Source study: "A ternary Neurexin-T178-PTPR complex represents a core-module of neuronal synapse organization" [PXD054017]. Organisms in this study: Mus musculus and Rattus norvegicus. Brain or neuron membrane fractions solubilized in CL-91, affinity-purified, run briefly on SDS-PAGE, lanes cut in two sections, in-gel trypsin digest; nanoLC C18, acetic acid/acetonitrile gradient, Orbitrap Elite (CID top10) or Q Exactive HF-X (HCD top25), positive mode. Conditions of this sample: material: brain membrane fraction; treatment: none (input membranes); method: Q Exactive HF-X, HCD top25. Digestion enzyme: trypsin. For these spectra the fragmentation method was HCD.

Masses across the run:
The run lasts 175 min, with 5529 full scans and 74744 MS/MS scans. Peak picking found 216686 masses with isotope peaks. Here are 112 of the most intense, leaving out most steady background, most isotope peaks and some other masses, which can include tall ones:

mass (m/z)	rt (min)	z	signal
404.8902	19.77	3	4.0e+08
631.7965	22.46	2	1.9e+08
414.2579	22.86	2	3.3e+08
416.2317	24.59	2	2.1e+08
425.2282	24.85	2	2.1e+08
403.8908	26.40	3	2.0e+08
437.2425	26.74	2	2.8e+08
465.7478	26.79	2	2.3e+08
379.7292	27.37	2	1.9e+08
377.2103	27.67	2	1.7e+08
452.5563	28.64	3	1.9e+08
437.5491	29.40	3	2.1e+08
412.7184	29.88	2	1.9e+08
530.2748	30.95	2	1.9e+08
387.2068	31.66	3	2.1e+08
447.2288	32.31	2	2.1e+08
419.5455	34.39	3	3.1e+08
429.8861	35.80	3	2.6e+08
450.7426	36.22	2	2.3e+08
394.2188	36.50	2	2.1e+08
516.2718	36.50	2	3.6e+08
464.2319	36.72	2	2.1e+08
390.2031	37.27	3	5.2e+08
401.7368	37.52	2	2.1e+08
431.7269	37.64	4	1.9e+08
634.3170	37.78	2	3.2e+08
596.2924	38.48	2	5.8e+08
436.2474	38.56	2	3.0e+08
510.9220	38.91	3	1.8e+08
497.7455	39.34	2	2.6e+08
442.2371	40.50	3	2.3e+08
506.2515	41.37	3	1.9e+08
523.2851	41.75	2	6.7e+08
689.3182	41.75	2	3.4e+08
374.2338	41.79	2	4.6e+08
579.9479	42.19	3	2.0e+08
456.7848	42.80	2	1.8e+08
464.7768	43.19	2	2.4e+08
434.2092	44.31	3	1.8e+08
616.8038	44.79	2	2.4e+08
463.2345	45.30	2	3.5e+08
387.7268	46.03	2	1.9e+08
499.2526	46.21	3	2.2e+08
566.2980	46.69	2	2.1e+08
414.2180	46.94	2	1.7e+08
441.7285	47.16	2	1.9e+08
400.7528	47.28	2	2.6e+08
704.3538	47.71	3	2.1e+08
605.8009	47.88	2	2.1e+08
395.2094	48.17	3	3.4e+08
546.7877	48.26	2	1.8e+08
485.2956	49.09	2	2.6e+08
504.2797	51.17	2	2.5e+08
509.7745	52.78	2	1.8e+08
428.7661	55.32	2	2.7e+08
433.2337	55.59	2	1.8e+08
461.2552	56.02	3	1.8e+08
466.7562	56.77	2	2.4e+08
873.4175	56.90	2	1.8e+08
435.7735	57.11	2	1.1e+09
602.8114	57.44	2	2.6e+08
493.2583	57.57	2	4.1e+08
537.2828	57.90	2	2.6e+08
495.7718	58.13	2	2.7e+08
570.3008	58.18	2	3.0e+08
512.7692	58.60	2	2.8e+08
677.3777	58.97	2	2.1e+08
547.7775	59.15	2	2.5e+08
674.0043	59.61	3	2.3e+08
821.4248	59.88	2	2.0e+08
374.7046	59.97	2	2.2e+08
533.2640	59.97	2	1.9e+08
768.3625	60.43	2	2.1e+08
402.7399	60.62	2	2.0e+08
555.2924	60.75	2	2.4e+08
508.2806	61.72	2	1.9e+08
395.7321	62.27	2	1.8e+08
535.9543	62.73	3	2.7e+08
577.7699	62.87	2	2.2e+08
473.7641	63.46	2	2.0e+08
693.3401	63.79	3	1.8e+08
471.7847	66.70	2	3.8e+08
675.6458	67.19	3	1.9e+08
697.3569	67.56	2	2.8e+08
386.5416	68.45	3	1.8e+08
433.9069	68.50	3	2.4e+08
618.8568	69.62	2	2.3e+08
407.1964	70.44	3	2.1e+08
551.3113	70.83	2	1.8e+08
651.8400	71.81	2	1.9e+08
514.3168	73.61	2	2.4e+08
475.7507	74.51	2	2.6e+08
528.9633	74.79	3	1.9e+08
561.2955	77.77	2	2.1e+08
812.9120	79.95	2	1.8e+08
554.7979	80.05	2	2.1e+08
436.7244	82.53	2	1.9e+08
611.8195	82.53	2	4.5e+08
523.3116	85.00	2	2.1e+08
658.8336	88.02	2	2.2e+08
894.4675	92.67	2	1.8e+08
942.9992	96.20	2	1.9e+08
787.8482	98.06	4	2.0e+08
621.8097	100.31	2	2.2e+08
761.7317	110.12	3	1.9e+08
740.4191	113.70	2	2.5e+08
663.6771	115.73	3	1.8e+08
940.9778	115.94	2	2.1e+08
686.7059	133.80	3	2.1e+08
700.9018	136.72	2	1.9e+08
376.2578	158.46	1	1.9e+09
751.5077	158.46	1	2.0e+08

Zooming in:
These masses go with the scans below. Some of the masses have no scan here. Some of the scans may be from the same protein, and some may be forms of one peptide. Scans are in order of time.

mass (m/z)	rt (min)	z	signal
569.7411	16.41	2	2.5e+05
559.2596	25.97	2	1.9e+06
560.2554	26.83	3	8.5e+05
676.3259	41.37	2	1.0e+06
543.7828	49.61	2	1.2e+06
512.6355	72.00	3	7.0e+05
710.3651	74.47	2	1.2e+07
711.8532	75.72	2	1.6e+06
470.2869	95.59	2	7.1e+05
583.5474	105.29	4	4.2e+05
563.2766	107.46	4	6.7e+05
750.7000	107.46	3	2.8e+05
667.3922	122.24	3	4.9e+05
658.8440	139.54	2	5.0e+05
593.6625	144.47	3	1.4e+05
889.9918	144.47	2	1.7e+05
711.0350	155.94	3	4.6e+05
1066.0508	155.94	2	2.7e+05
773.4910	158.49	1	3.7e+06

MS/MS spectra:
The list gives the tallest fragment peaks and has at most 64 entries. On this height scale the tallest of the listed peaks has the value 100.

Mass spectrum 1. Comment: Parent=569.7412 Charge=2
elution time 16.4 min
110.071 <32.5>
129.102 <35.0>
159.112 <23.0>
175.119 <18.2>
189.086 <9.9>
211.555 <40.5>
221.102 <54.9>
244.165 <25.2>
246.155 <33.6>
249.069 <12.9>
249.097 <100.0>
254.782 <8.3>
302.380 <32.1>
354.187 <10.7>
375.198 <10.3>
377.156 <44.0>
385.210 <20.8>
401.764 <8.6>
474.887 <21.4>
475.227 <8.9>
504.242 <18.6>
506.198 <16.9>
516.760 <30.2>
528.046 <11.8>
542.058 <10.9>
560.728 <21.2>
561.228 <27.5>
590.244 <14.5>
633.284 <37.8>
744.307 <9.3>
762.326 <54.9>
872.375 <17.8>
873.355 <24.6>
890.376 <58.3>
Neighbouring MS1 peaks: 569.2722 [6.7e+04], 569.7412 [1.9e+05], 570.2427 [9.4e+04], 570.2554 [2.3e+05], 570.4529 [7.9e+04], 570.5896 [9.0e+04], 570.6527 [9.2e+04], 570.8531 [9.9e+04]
Interpretation: [Gln->pyro-Glu]-QHQEEEEAR - secure
From: Voltage-dependent T-type calcium channel subunit alpha (Cacna1g, Q5SUF7)
Peak identities:
249.097  b2
890.376  y7
221.102  a2
762.326  y6
377.156  b3
633.284  y5
246.155  y2
110.071  imm. H
561.228  parent-NH3++
873.355  y7-NH3
560.728  parent-H2O++
504.242  y4
175.119  y1
872.375  y7-H2O
506.198  b4
375.198  y3
744.307  y6-H2O

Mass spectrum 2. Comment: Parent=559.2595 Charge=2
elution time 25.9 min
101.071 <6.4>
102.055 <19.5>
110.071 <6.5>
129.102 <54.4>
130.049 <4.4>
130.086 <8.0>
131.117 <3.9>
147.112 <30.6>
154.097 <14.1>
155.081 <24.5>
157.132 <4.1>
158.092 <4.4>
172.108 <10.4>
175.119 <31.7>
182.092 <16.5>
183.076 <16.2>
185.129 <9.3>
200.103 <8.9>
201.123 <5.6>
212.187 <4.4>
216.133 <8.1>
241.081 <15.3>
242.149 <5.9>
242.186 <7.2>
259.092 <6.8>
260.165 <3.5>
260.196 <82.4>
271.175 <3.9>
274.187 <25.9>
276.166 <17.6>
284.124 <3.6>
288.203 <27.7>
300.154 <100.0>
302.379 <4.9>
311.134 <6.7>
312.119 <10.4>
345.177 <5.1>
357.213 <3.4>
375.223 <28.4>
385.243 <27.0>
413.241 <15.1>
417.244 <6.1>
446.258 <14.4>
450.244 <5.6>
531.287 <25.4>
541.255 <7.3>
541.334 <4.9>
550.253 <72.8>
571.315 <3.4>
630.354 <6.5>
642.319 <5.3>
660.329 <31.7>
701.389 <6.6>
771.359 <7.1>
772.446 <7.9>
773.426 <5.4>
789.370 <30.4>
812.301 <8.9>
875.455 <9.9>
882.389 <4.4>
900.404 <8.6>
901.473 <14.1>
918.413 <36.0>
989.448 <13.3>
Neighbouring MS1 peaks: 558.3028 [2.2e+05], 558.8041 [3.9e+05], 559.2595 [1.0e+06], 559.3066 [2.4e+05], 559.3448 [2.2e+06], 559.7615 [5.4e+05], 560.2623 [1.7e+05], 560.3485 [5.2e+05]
Interpretation: QAEEENELR - secure
From: Formin-like protein 2 (Fmnl2, A2APV2)
Peak identities:
550.253  parent-H2O++
918.413  y7
175.119  y1
660.329  y5
789.370  y6
288.203  y2
531.287  y4
102.055  imm. E
182.092  b2-H2O
183.076  b2-NH3
989.448  y8
312.119  b3-NH3
172.108  a2
200.103  b2
812.301  b7-H2O
900.404  y7-H2O
771.359  y6-H2O
311.134  b3-H2O
101.071  a1
417.244  y3
642.319  y5-H2O
158.092  y1-NH3
271.175  y2-NH3

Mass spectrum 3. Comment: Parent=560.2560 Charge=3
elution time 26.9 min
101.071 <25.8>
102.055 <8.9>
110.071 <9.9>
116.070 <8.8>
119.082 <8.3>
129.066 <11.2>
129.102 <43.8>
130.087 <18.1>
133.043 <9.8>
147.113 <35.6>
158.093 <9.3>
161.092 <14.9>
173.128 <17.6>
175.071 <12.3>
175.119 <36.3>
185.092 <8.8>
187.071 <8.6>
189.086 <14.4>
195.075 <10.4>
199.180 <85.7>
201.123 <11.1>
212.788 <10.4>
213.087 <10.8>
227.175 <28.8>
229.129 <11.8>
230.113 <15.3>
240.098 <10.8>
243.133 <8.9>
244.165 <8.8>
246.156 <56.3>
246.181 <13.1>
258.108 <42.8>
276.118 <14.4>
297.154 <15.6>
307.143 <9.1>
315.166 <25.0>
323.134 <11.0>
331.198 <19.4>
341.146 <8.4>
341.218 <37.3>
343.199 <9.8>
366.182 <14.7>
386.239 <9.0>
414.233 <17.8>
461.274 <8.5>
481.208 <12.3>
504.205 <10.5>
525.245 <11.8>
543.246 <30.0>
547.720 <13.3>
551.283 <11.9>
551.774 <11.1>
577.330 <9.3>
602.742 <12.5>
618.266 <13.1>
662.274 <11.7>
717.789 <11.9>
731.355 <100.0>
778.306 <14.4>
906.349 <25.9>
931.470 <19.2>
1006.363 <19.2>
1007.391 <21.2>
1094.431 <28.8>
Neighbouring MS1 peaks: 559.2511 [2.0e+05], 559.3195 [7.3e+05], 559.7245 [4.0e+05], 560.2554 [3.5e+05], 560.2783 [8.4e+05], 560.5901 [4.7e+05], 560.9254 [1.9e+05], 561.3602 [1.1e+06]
Interpretation: LLETQSTGAC[Carbamidomethyl]HSSC[Carbamidomethyl]K - secure
From: Voltage-dependent T-type calcium channel subunit alpha (Cacna1g, Q5SUF7)
Peak identities:
199.180  a2
129.102  y1-H2O
147.113  y1
227.175  b2
1094.431  y10
906.349  y8
101.071  imm. Q
130.087  y1-NH3
230.113  TGA internal
547.720  y10++
618.266  y5
602.742  y11-H2O++
481.208  y4
717.789  y13-H2O++
662.274  y12++
504.205  y9++
110.071  imm. H
133.043  imm. C(cam)
307.143  y2
102.055  imm. E

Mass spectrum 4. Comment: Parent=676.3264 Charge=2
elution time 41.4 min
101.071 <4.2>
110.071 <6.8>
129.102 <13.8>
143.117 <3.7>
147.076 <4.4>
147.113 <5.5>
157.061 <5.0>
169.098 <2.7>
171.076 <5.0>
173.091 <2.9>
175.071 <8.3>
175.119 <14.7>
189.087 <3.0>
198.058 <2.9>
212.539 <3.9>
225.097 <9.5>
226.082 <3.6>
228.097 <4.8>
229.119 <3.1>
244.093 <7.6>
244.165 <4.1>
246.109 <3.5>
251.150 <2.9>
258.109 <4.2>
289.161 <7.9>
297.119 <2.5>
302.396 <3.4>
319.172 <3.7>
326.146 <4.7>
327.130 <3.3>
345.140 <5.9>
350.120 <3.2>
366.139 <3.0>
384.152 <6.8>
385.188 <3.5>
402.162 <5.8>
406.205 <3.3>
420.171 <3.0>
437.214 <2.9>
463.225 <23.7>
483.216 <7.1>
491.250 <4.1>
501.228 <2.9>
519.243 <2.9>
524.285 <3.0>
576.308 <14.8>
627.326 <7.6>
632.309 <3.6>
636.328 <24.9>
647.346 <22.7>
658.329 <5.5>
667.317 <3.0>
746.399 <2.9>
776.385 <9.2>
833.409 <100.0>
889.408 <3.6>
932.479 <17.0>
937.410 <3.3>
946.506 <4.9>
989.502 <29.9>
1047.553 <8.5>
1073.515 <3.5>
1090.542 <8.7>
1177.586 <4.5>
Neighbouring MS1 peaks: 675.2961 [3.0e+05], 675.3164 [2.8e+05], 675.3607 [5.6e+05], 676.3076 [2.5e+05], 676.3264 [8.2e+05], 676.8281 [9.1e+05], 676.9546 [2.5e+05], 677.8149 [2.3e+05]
Interpretation: SSSTGVGEALGSGSR - secure
From: Voltage-dependent T-type calcium channel subunit alpha (Cacna1g, Q5SUF7)
Peak identities:
833.409  y9
989.502  y11
463.225  y5
647.346  y7
932.479  y10
576.308  y6
175.119  y1
776.385  y8
175.071  b2
244.093  b3-H2O
345.140  b4-H2O
402.162  b5-H2O
157.061  b2-H2O
171.076  ST-H2O internal
228.097  STG-H2O internal
1177.586  y13
147.076  a2
258.109  GEA internal
491.250  a6
319.172  y3
1073.515  y12-NH3
246.109  STG internal
406.205  y4
189.087  ST internal
420.171  b5
667.317  parent-H2O++
501.228  b6-H2O
519.243  b6

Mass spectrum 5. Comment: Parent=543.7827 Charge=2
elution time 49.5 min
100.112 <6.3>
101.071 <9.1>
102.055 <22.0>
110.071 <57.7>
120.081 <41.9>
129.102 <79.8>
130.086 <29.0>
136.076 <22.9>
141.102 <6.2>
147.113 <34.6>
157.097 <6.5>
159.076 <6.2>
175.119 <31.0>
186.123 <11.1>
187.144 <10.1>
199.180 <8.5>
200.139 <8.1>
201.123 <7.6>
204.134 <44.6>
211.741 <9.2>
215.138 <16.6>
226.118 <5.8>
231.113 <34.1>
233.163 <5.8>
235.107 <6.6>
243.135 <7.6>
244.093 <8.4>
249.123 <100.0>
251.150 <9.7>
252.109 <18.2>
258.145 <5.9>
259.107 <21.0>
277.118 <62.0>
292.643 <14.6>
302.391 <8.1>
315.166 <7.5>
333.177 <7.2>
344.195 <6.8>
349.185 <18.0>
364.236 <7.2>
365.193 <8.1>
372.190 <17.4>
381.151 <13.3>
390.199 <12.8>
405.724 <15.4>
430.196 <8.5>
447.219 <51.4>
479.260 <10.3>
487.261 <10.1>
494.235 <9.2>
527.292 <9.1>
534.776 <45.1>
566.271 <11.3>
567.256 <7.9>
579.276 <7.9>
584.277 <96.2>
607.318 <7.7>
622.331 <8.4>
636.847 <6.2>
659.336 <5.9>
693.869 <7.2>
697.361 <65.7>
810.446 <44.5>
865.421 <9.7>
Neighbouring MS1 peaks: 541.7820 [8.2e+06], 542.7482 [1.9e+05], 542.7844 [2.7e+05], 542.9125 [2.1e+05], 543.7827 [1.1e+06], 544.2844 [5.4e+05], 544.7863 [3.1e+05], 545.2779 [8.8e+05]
Interpretation: EFLLHNEGK - uncertain; else EFILHNEGK - uncertain
Leucine and isoleucine cannot be told apart here.
From: Formin-like protein 2 (Fmnl2, A2APV2)
Peak identities for the first candidate:
249.123  a2
584.277  y5
129.102  y1-H2O
697.361  y6
277.118  b2
110.071  imm. H
447.219  y4
534.776  parent-H2O++
204.134  y2
810.446  y7
120.081  imm. F
147.113  y1
130.086  y1-NH3
102.055  a1
259.107  b2-H2O
252.109  HN internal
349.185  y6++
372.190  b3-H2O
405.724  y7++
292.643  y5++
381.151  HNE internal
390.199  b3
566.271  y5-H2O
186.123  y2-H2O
479.260  y8++
251.150  LH internal
865.421  b7-H2O
494.235  LHNE internal
430.196  y4-NH3
244.093  NE internal
622.331  b5-H2O
365.193  LHN internal
567.256  y5-NH3
315.166  y3-H2O
333.177  y3
364.236  LLH internal

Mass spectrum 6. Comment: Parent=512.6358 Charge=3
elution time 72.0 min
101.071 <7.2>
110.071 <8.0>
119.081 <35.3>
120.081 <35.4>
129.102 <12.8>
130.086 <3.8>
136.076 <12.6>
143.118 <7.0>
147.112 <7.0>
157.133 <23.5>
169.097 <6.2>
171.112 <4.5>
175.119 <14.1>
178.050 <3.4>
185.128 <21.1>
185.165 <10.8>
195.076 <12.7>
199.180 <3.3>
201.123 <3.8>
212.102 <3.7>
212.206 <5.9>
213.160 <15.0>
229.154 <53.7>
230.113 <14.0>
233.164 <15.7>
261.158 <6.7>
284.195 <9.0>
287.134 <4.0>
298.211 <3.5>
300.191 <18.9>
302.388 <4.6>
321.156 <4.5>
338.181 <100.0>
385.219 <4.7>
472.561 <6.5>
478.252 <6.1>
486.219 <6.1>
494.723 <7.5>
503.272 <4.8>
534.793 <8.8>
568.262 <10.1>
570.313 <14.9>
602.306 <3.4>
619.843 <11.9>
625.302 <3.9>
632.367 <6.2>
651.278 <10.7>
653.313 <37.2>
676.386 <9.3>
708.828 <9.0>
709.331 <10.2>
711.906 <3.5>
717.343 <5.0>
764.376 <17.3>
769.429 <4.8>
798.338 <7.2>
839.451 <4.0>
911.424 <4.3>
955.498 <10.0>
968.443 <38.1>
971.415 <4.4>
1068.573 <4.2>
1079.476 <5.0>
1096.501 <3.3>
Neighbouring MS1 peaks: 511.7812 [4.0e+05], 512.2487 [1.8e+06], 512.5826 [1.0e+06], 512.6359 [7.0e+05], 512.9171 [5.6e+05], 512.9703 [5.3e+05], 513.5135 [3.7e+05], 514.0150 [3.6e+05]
Interpretation: LALVALGEHSELRK - secure
From: Voltage-dependent T-type calcium channel subunit alpha (Cacna1g, Q5SUF7)
Peak identities:
157.133  a2
185.128  b2
570.313  y10++
129.102  y1-H2O
619.843  y11++
955.498  y8
676.386  y12++
534.793  y9++
110.071  imm. H
147.112  y1
632.367  y5
478.252  y8++
769.429  y6
385.219  y6++
1068.573  y9
130.086  y1-NH3
298.211  b3
711.906  y13++

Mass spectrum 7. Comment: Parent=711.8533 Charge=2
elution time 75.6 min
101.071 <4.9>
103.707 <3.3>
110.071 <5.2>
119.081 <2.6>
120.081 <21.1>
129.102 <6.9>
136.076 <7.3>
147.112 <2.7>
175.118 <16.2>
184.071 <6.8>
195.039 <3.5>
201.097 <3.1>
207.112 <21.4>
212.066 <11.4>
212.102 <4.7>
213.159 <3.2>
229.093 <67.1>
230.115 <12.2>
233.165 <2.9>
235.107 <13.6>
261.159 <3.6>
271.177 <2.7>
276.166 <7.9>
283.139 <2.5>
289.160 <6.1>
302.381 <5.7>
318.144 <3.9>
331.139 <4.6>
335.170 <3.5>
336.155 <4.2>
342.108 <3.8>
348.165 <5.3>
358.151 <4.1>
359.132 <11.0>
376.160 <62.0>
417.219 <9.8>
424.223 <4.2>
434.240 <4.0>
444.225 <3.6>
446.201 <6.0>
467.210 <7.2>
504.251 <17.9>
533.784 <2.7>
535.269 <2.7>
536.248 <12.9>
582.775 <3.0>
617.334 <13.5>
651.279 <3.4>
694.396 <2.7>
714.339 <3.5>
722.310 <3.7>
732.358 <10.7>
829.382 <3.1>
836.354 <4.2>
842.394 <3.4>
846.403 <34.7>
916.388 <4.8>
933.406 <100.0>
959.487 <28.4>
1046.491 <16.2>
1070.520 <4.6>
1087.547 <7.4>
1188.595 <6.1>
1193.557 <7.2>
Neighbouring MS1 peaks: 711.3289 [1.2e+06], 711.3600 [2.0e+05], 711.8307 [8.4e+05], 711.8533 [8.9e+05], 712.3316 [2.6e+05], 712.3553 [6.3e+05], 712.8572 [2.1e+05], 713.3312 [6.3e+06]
Interpretation: SFTQLNDLSGAGGR - secure
From: Voltage-dependent T-type calcium channel subunit alpha (Cacna1g, Q5SUF7)
Peak identities:
846.403  y9
959.487  y10
207.112  a2
120.081  imm. F
504.251  y6
175.118  y1
235.107  b2
617.334  y7
732.358  y8
417.219  y5
1087.547  y11
289.160  y3
1188.595  y12
446.201  b4-H2O
101.071  imm. Q
1070.520  y11-NH3
336.155  b3
318.144  b3-H2O
829.382  y9-NH3
535.269  y11-H2O++
Probable second peptide in the scan: NNFLPNADMETR, 2+, precursor 711.33. Ions: b2 229.093, y2 276.166, b3 376.160, y4 536.248, y5 651.279, y6 722.310, y7 836.354, y8 933.406, y9 1046.491, y10 1193.557

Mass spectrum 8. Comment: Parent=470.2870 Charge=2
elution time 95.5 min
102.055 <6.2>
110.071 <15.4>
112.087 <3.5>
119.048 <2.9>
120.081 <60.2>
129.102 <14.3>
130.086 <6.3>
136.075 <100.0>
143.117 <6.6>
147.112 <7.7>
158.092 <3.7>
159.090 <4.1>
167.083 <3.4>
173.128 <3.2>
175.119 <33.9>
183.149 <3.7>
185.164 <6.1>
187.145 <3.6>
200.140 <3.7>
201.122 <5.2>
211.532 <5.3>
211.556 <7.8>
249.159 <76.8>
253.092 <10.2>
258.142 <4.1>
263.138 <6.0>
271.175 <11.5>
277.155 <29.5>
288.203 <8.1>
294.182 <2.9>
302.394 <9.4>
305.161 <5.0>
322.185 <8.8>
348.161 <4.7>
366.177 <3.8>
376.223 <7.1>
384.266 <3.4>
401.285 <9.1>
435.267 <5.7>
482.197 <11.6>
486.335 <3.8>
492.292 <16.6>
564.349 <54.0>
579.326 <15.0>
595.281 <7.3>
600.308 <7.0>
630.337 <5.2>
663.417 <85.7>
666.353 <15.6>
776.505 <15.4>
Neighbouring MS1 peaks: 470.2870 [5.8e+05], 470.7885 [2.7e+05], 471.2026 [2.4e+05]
Interpretation: YLVYILR - secure
From: Voltage-dependent T-type calcium channel subunit alpha (Cacna1g, Q5SUF7)
Peak identities:
136.075  imm. Y
663.417  y5
249.159  a2
564.349  y4
175.119  y1
277.155  b2
776.505  y6
271.175  y2-NH3
401.285  y3
288.203  y2
376.223  b3
263.138  VY internal
158.092  y1-NH3
112.087  imm. R-NH3

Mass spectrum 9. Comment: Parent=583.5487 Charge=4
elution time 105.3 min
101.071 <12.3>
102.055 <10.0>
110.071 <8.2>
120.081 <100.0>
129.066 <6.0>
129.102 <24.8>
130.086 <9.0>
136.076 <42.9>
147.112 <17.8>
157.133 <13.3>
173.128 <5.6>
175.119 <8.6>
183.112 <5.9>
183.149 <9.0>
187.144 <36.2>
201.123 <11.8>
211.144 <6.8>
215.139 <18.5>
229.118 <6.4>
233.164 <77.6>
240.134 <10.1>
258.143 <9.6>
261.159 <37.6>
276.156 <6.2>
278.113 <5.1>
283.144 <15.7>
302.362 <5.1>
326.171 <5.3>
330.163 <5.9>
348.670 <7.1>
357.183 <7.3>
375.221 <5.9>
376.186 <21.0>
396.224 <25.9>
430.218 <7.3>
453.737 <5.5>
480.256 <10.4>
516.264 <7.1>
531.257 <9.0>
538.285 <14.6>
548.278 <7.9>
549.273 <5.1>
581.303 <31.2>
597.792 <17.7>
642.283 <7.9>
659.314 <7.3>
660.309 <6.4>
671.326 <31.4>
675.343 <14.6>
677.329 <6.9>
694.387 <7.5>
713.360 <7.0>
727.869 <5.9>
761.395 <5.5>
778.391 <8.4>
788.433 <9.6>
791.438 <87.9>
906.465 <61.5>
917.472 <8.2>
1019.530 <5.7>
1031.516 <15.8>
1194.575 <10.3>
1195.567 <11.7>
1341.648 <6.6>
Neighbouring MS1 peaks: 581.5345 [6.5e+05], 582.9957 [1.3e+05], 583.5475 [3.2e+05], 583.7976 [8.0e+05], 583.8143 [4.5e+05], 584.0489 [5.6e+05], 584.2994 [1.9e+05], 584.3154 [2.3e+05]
Interpretation: EKYQQVTLFYNELHYVEK - secure
From: Formin-like protein 2 (Fmnl2, A2APV2)
Peak identities:
120.081  imm. F
233.164  LF-CO internal
136.076  imm. Y
261.159  LF internal
187.144  TL-CO internal
671.326  y10++
129.102  y1-H2O
215.139  TL internal
147.112  y1
597.792  y9++
1031.516  y8
675.343  y5
538.285  y4
101.071  imm. Q
201.123  VT internal
1195.567  y9 M+1
1194.575  y9
240.134  b2-H2O
102.055  a1
788.433  y6
258.143  b2
130.086  y1-NH3
531.257  b4-H2O
778.391  y12++
110.071  imm. H
917.472  y7
548.278  KYQQ internal
659.314  b5-H2O
357.183  NEL internal
430.218  b7-H2O++
516.264  y8++
677.329  b5
1341.648  y10
229.118  VE internal
660.309  b5-H2O M+1
276.156  y2
375.221  y3
727.869  y11++
183.112  VT-H2O internal
330.163  b5-H2O++
173.128  VT-CO internal
278.113  YN internal
549.273  b4

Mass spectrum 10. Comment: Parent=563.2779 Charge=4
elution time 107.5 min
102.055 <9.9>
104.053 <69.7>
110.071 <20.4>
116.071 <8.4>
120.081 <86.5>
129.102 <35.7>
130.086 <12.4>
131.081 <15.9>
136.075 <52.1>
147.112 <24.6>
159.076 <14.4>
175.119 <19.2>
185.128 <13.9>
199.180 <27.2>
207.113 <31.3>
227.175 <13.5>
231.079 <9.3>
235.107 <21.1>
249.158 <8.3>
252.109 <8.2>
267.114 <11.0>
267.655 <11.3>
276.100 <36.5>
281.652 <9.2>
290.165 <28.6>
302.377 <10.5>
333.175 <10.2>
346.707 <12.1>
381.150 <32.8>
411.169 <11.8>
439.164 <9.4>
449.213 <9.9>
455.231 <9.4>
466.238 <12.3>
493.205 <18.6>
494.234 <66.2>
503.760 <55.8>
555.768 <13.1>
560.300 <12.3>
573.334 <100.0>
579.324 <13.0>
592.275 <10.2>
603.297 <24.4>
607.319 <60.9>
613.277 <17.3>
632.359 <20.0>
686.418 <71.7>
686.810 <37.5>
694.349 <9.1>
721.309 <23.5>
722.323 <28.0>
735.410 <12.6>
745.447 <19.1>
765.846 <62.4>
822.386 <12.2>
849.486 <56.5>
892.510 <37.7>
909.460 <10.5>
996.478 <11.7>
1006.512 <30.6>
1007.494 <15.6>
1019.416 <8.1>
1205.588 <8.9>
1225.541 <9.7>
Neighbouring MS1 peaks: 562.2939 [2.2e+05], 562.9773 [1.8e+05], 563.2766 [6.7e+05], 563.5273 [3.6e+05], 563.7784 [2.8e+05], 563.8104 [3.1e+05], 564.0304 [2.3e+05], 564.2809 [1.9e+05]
Interpretation: GGHEIILSAFDNFKEVC[Carbamidomethyl]GEK - secure
From: Formin-like protein 2 (Fmnl2, A2APV2)
Peak identities:
120.081  imm. F
494.234  b5
765.846  y13++
607.319  b6
686.810  y11++
129.102  y1-H2O
381.150  b4
722.323  y12++
147.112  y1
721.309  y6
110.071  imm. H
493.205  y4
613.277  y10++
555.768  y9++
579.324  a6
130.086  y1-NH3
466.238  a5
822.386  y14++
996.478  y8
333.175  y3
592.275  y5
102.055  imm. E
1225.541  y10
252.109  b3

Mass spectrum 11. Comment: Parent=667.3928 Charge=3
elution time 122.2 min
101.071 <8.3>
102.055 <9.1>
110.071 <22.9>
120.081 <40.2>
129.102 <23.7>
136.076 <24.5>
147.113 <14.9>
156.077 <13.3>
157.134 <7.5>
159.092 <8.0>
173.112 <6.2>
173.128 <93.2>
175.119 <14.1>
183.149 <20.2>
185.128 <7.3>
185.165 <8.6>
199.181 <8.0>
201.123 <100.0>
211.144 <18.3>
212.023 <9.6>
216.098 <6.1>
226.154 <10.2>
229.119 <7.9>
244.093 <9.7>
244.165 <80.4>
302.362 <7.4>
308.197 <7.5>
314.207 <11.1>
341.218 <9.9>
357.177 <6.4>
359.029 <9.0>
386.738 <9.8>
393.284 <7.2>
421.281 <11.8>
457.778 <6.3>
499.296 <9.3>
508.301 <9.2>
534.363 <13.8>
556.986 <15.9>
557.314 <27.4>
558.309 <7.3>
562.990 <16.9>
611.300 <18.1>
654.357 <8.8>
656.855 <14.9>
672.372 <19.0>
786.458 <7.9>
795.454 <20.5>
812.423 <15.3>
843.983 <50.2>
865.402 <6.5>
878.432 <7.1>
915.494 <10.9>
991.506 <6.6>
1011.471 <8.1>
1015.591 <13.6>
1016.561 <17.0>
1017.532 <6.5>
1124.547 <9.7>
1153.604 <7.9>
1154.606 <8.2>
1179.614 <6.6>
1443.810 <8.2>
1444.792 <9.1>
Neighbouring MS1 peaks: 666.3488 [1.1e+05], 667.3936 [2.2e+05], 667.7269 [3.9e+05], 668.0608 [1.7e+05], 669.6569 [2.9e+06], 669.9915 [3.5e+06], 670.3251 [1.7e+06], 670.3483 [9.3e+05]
Interpretation: SLLPPLIIHTAATPMSLPK - secure
From: Voltage-dependent T-type calcium channel subunit alpha (Cacna1g, Q5SUF7)
Peak identities:
201.123  b2
173.128  a2
244.165  y2
843.983  y16++
557.314  y5-H2O
129.102  y1-H2O
110.071  imm. H
795.454  y15++
183.149  LP-CO internal
672.372  y6
211.144  LP internal
562.990  y16+++
147.113  y1
534.363  PPLII internal
421.281  LLPP internal
314.207  b3
915.494  y9
226.154  y2-H2O
654.357  y6-H2O
1154.606  y11 M+1
1153.604  y11
786.458  y15-H2O++
308.197  LPP internal
558.309  y5-H2O M+1

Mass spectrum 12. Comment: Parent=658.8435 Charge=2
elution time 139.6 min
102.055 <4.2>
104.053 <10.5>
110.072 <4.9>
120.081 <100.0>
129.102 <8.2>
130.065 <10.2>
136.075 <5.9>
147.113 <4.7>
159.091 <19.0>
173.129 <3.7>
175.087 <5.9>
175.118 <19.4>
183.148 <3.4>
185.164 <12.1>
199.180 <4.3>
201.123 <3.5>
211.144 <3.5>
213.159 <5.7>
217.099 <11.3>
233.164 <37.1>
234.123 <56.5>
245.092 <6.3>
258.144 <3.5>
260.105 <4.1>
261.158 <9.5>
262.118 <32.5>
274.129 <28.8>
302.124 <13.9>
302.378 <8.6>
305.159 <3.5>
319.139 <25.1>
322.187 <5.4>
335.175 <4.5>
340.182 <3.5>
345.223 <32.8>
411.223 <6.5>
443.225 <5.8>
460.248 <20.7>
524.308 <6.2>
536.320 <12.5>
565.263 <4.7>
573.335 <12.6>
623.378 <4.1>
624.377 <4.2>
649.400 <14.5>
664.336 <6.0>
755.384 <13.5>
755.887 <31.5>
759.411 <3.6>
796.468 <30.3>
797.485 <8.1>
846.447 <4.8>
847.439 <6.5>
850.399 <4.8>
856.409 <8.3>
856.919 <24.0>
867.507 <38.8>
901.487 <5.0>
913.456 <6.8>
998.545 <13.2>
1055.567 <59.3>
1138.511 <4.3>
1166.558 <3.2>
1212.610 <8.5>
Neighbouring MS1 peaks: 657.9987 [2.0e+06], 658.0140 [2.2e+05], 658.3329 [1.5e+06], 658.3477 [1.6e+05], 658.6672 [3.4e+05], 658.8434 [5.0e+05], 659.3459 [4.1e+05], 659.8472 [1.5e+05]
Interpretation: NFGMAFLTLFR - secure
From: Voltage-dependent T-type calcium channel subunit alpha (Cacna1g, Q5SUF7) (or a close relative)
Peak identities:
120.081  imm. F
1055.567  y9
234.123  a2
867.507  y7
233.164  FL-CO internal
262.118  b2
796.468  y6
319.139  b3
175.118  y1
649.400  y5
998.545  y8
536.320  y4
104.053  imm. M
261.158  FL internal
797.485  y6 M+1
245.092  b2-NH3
322.187  y2
260.105  GMA internal
305.159  y2-NH3

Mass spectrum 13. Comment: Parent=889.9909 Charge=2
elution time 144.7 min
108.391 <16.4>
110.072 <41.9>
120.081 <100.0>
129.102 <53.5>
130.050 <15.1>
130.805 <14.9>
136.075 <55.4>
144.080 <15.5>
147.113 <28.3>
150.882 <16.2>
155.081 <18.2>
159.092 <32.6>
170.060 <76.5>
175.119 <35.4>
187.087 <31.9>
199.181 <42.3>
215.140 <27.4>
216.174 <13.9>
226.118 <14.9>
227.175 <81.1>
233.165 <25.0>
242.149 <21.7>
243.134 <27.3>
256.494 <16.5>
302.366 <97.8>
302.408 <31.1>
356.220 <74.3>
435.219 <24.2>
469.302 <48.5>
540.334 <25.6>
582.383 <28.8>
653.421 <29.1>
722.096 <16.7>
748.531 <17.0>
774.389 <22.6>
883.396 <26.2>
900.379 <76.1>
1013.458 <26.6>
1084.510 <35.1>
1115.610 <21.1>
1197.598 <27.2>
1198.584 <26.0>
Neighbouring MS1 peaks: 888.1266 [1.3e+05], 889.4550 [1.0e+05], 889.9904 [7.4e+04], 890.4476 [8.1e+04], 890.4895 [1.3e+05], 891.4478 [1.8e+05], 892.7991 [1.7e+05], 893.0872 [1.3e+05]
Interpretation: ILEIILALGNYMNSSK - secure
From: Formin-like protein 2 (Fmnl2, A2APV2)
Peak identities:
227.175  b2
900.379  y8
356.220  b3
136.075  imm. Y
129.102  y1-H2O
469.302  b4
199.181  a2
1084.510  y10
582.383  b5
147.113  y1
1197.598  y11
1013.458  y9
1198.584  y11 M+1
435.219  y4
242.149  ALG internal

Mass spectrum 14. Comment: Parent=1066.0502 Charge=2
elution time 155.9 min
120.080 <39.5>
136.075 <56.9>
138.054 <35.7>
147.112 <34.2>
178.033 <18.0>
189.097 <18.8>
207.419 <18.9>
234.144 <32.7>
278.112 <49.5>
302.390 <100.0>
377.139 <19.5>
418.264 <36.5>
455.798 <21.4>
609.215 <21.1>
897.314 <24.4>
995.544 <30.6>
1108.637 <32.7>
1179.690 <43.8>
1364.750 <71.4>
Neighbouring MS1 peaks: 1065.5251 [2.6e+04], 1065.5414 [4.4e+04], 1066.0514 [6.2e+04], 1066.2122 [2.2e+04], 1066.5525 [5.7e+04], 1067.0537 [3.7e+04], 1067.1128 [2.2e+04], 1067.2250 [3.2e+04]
Interpretation: YNFDNLGQALMSLFVLASK - probable
From: Voltage-dependent T-type calcium channel subunit alpha (Cacna1g, Q5SUF7) (or a close relative)
Peak identities:
1364.750  y13
136.075  imm. Y
278.112  b2
120.080  imm. F
418.264  y4
147.112  y1
234.144  y2
1108.637  y10
377.139  NFD internal

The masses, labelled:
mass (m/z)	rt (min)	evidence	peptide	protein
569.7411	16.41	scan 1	[Gln->pyro-Glu]-QHQEEEEAR	Cacna1g
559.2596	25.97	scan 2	QAEEENELR	Fmnl2
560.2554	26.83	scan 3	LLETQSTGAC[Carbamidomethyl]HSSC[Carbamidomethyl]K	Cacna1g
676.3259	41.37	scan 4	SSSTGVGEALGSGSR	Cacna1g
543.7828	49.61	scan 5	EFLLHNEGK (I or L uncertain)	Fmnl2
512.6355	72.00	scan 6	LALVALGEHSELRK	Cacna1g
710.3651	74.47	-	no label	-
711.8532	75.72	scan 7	SFTQLNDLSGAGGR	Cacna1g
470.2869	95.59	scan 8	YLVYILR	Cacna1g
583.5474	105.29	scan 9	EKYQQVTLFYNELHYVEK	Fmnl2
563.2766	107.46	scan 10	GGHEIILSAFDNFKEVC[Carbamidomethyl]GEK	Fmnl2
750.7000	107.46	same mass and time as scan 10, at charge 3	GGHEIILSAFDNFKEVC[Carbamidomethyl]GEK	Fmnl2
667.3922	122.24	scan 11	SLLPPLIIHTAATPMSLPK	Cacna1g
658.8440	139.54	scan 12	NFGMAFLTLFR	Cacna1g (or a close relative)
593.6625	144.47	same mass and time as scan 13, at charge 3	ILEIILALGNYMNSSK	Fmnl2
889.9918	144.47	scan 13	ILEIILALGNYMNSSK	Fmnl2
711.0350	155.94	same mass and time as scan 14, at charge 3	YNFDNLGQALMSLFVLASK	Cacna1g (or a close relative)
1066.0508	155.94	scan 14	YNFDNLGQALMSLFVLASK	Cacna1g (or a close relative)
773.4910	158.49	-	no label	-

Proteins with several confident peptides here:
- Scans 1, 3, 4, 6, 7, 8, 11, 12 and 14: 9 peptides of Voltage-dependent T-type calcium channel subunit alpha (Cacna1g, Q5SUF7). These scans cover residues 18-31, 439-445, 635-649, 1020-1067, 1468-1486, 1546-1554 and 1788-1798 of its 2381 residues. 2 of the peptides could also come from a close relative.
- Scans 2, 5, 9, 10 and 13: 5 peptides of Formin-like protein 2 (Fmnl2, A2APV2). These scans cover residues 278-297, 820-835, 872-889, 927-935 and 982-990 of its 1086 residues.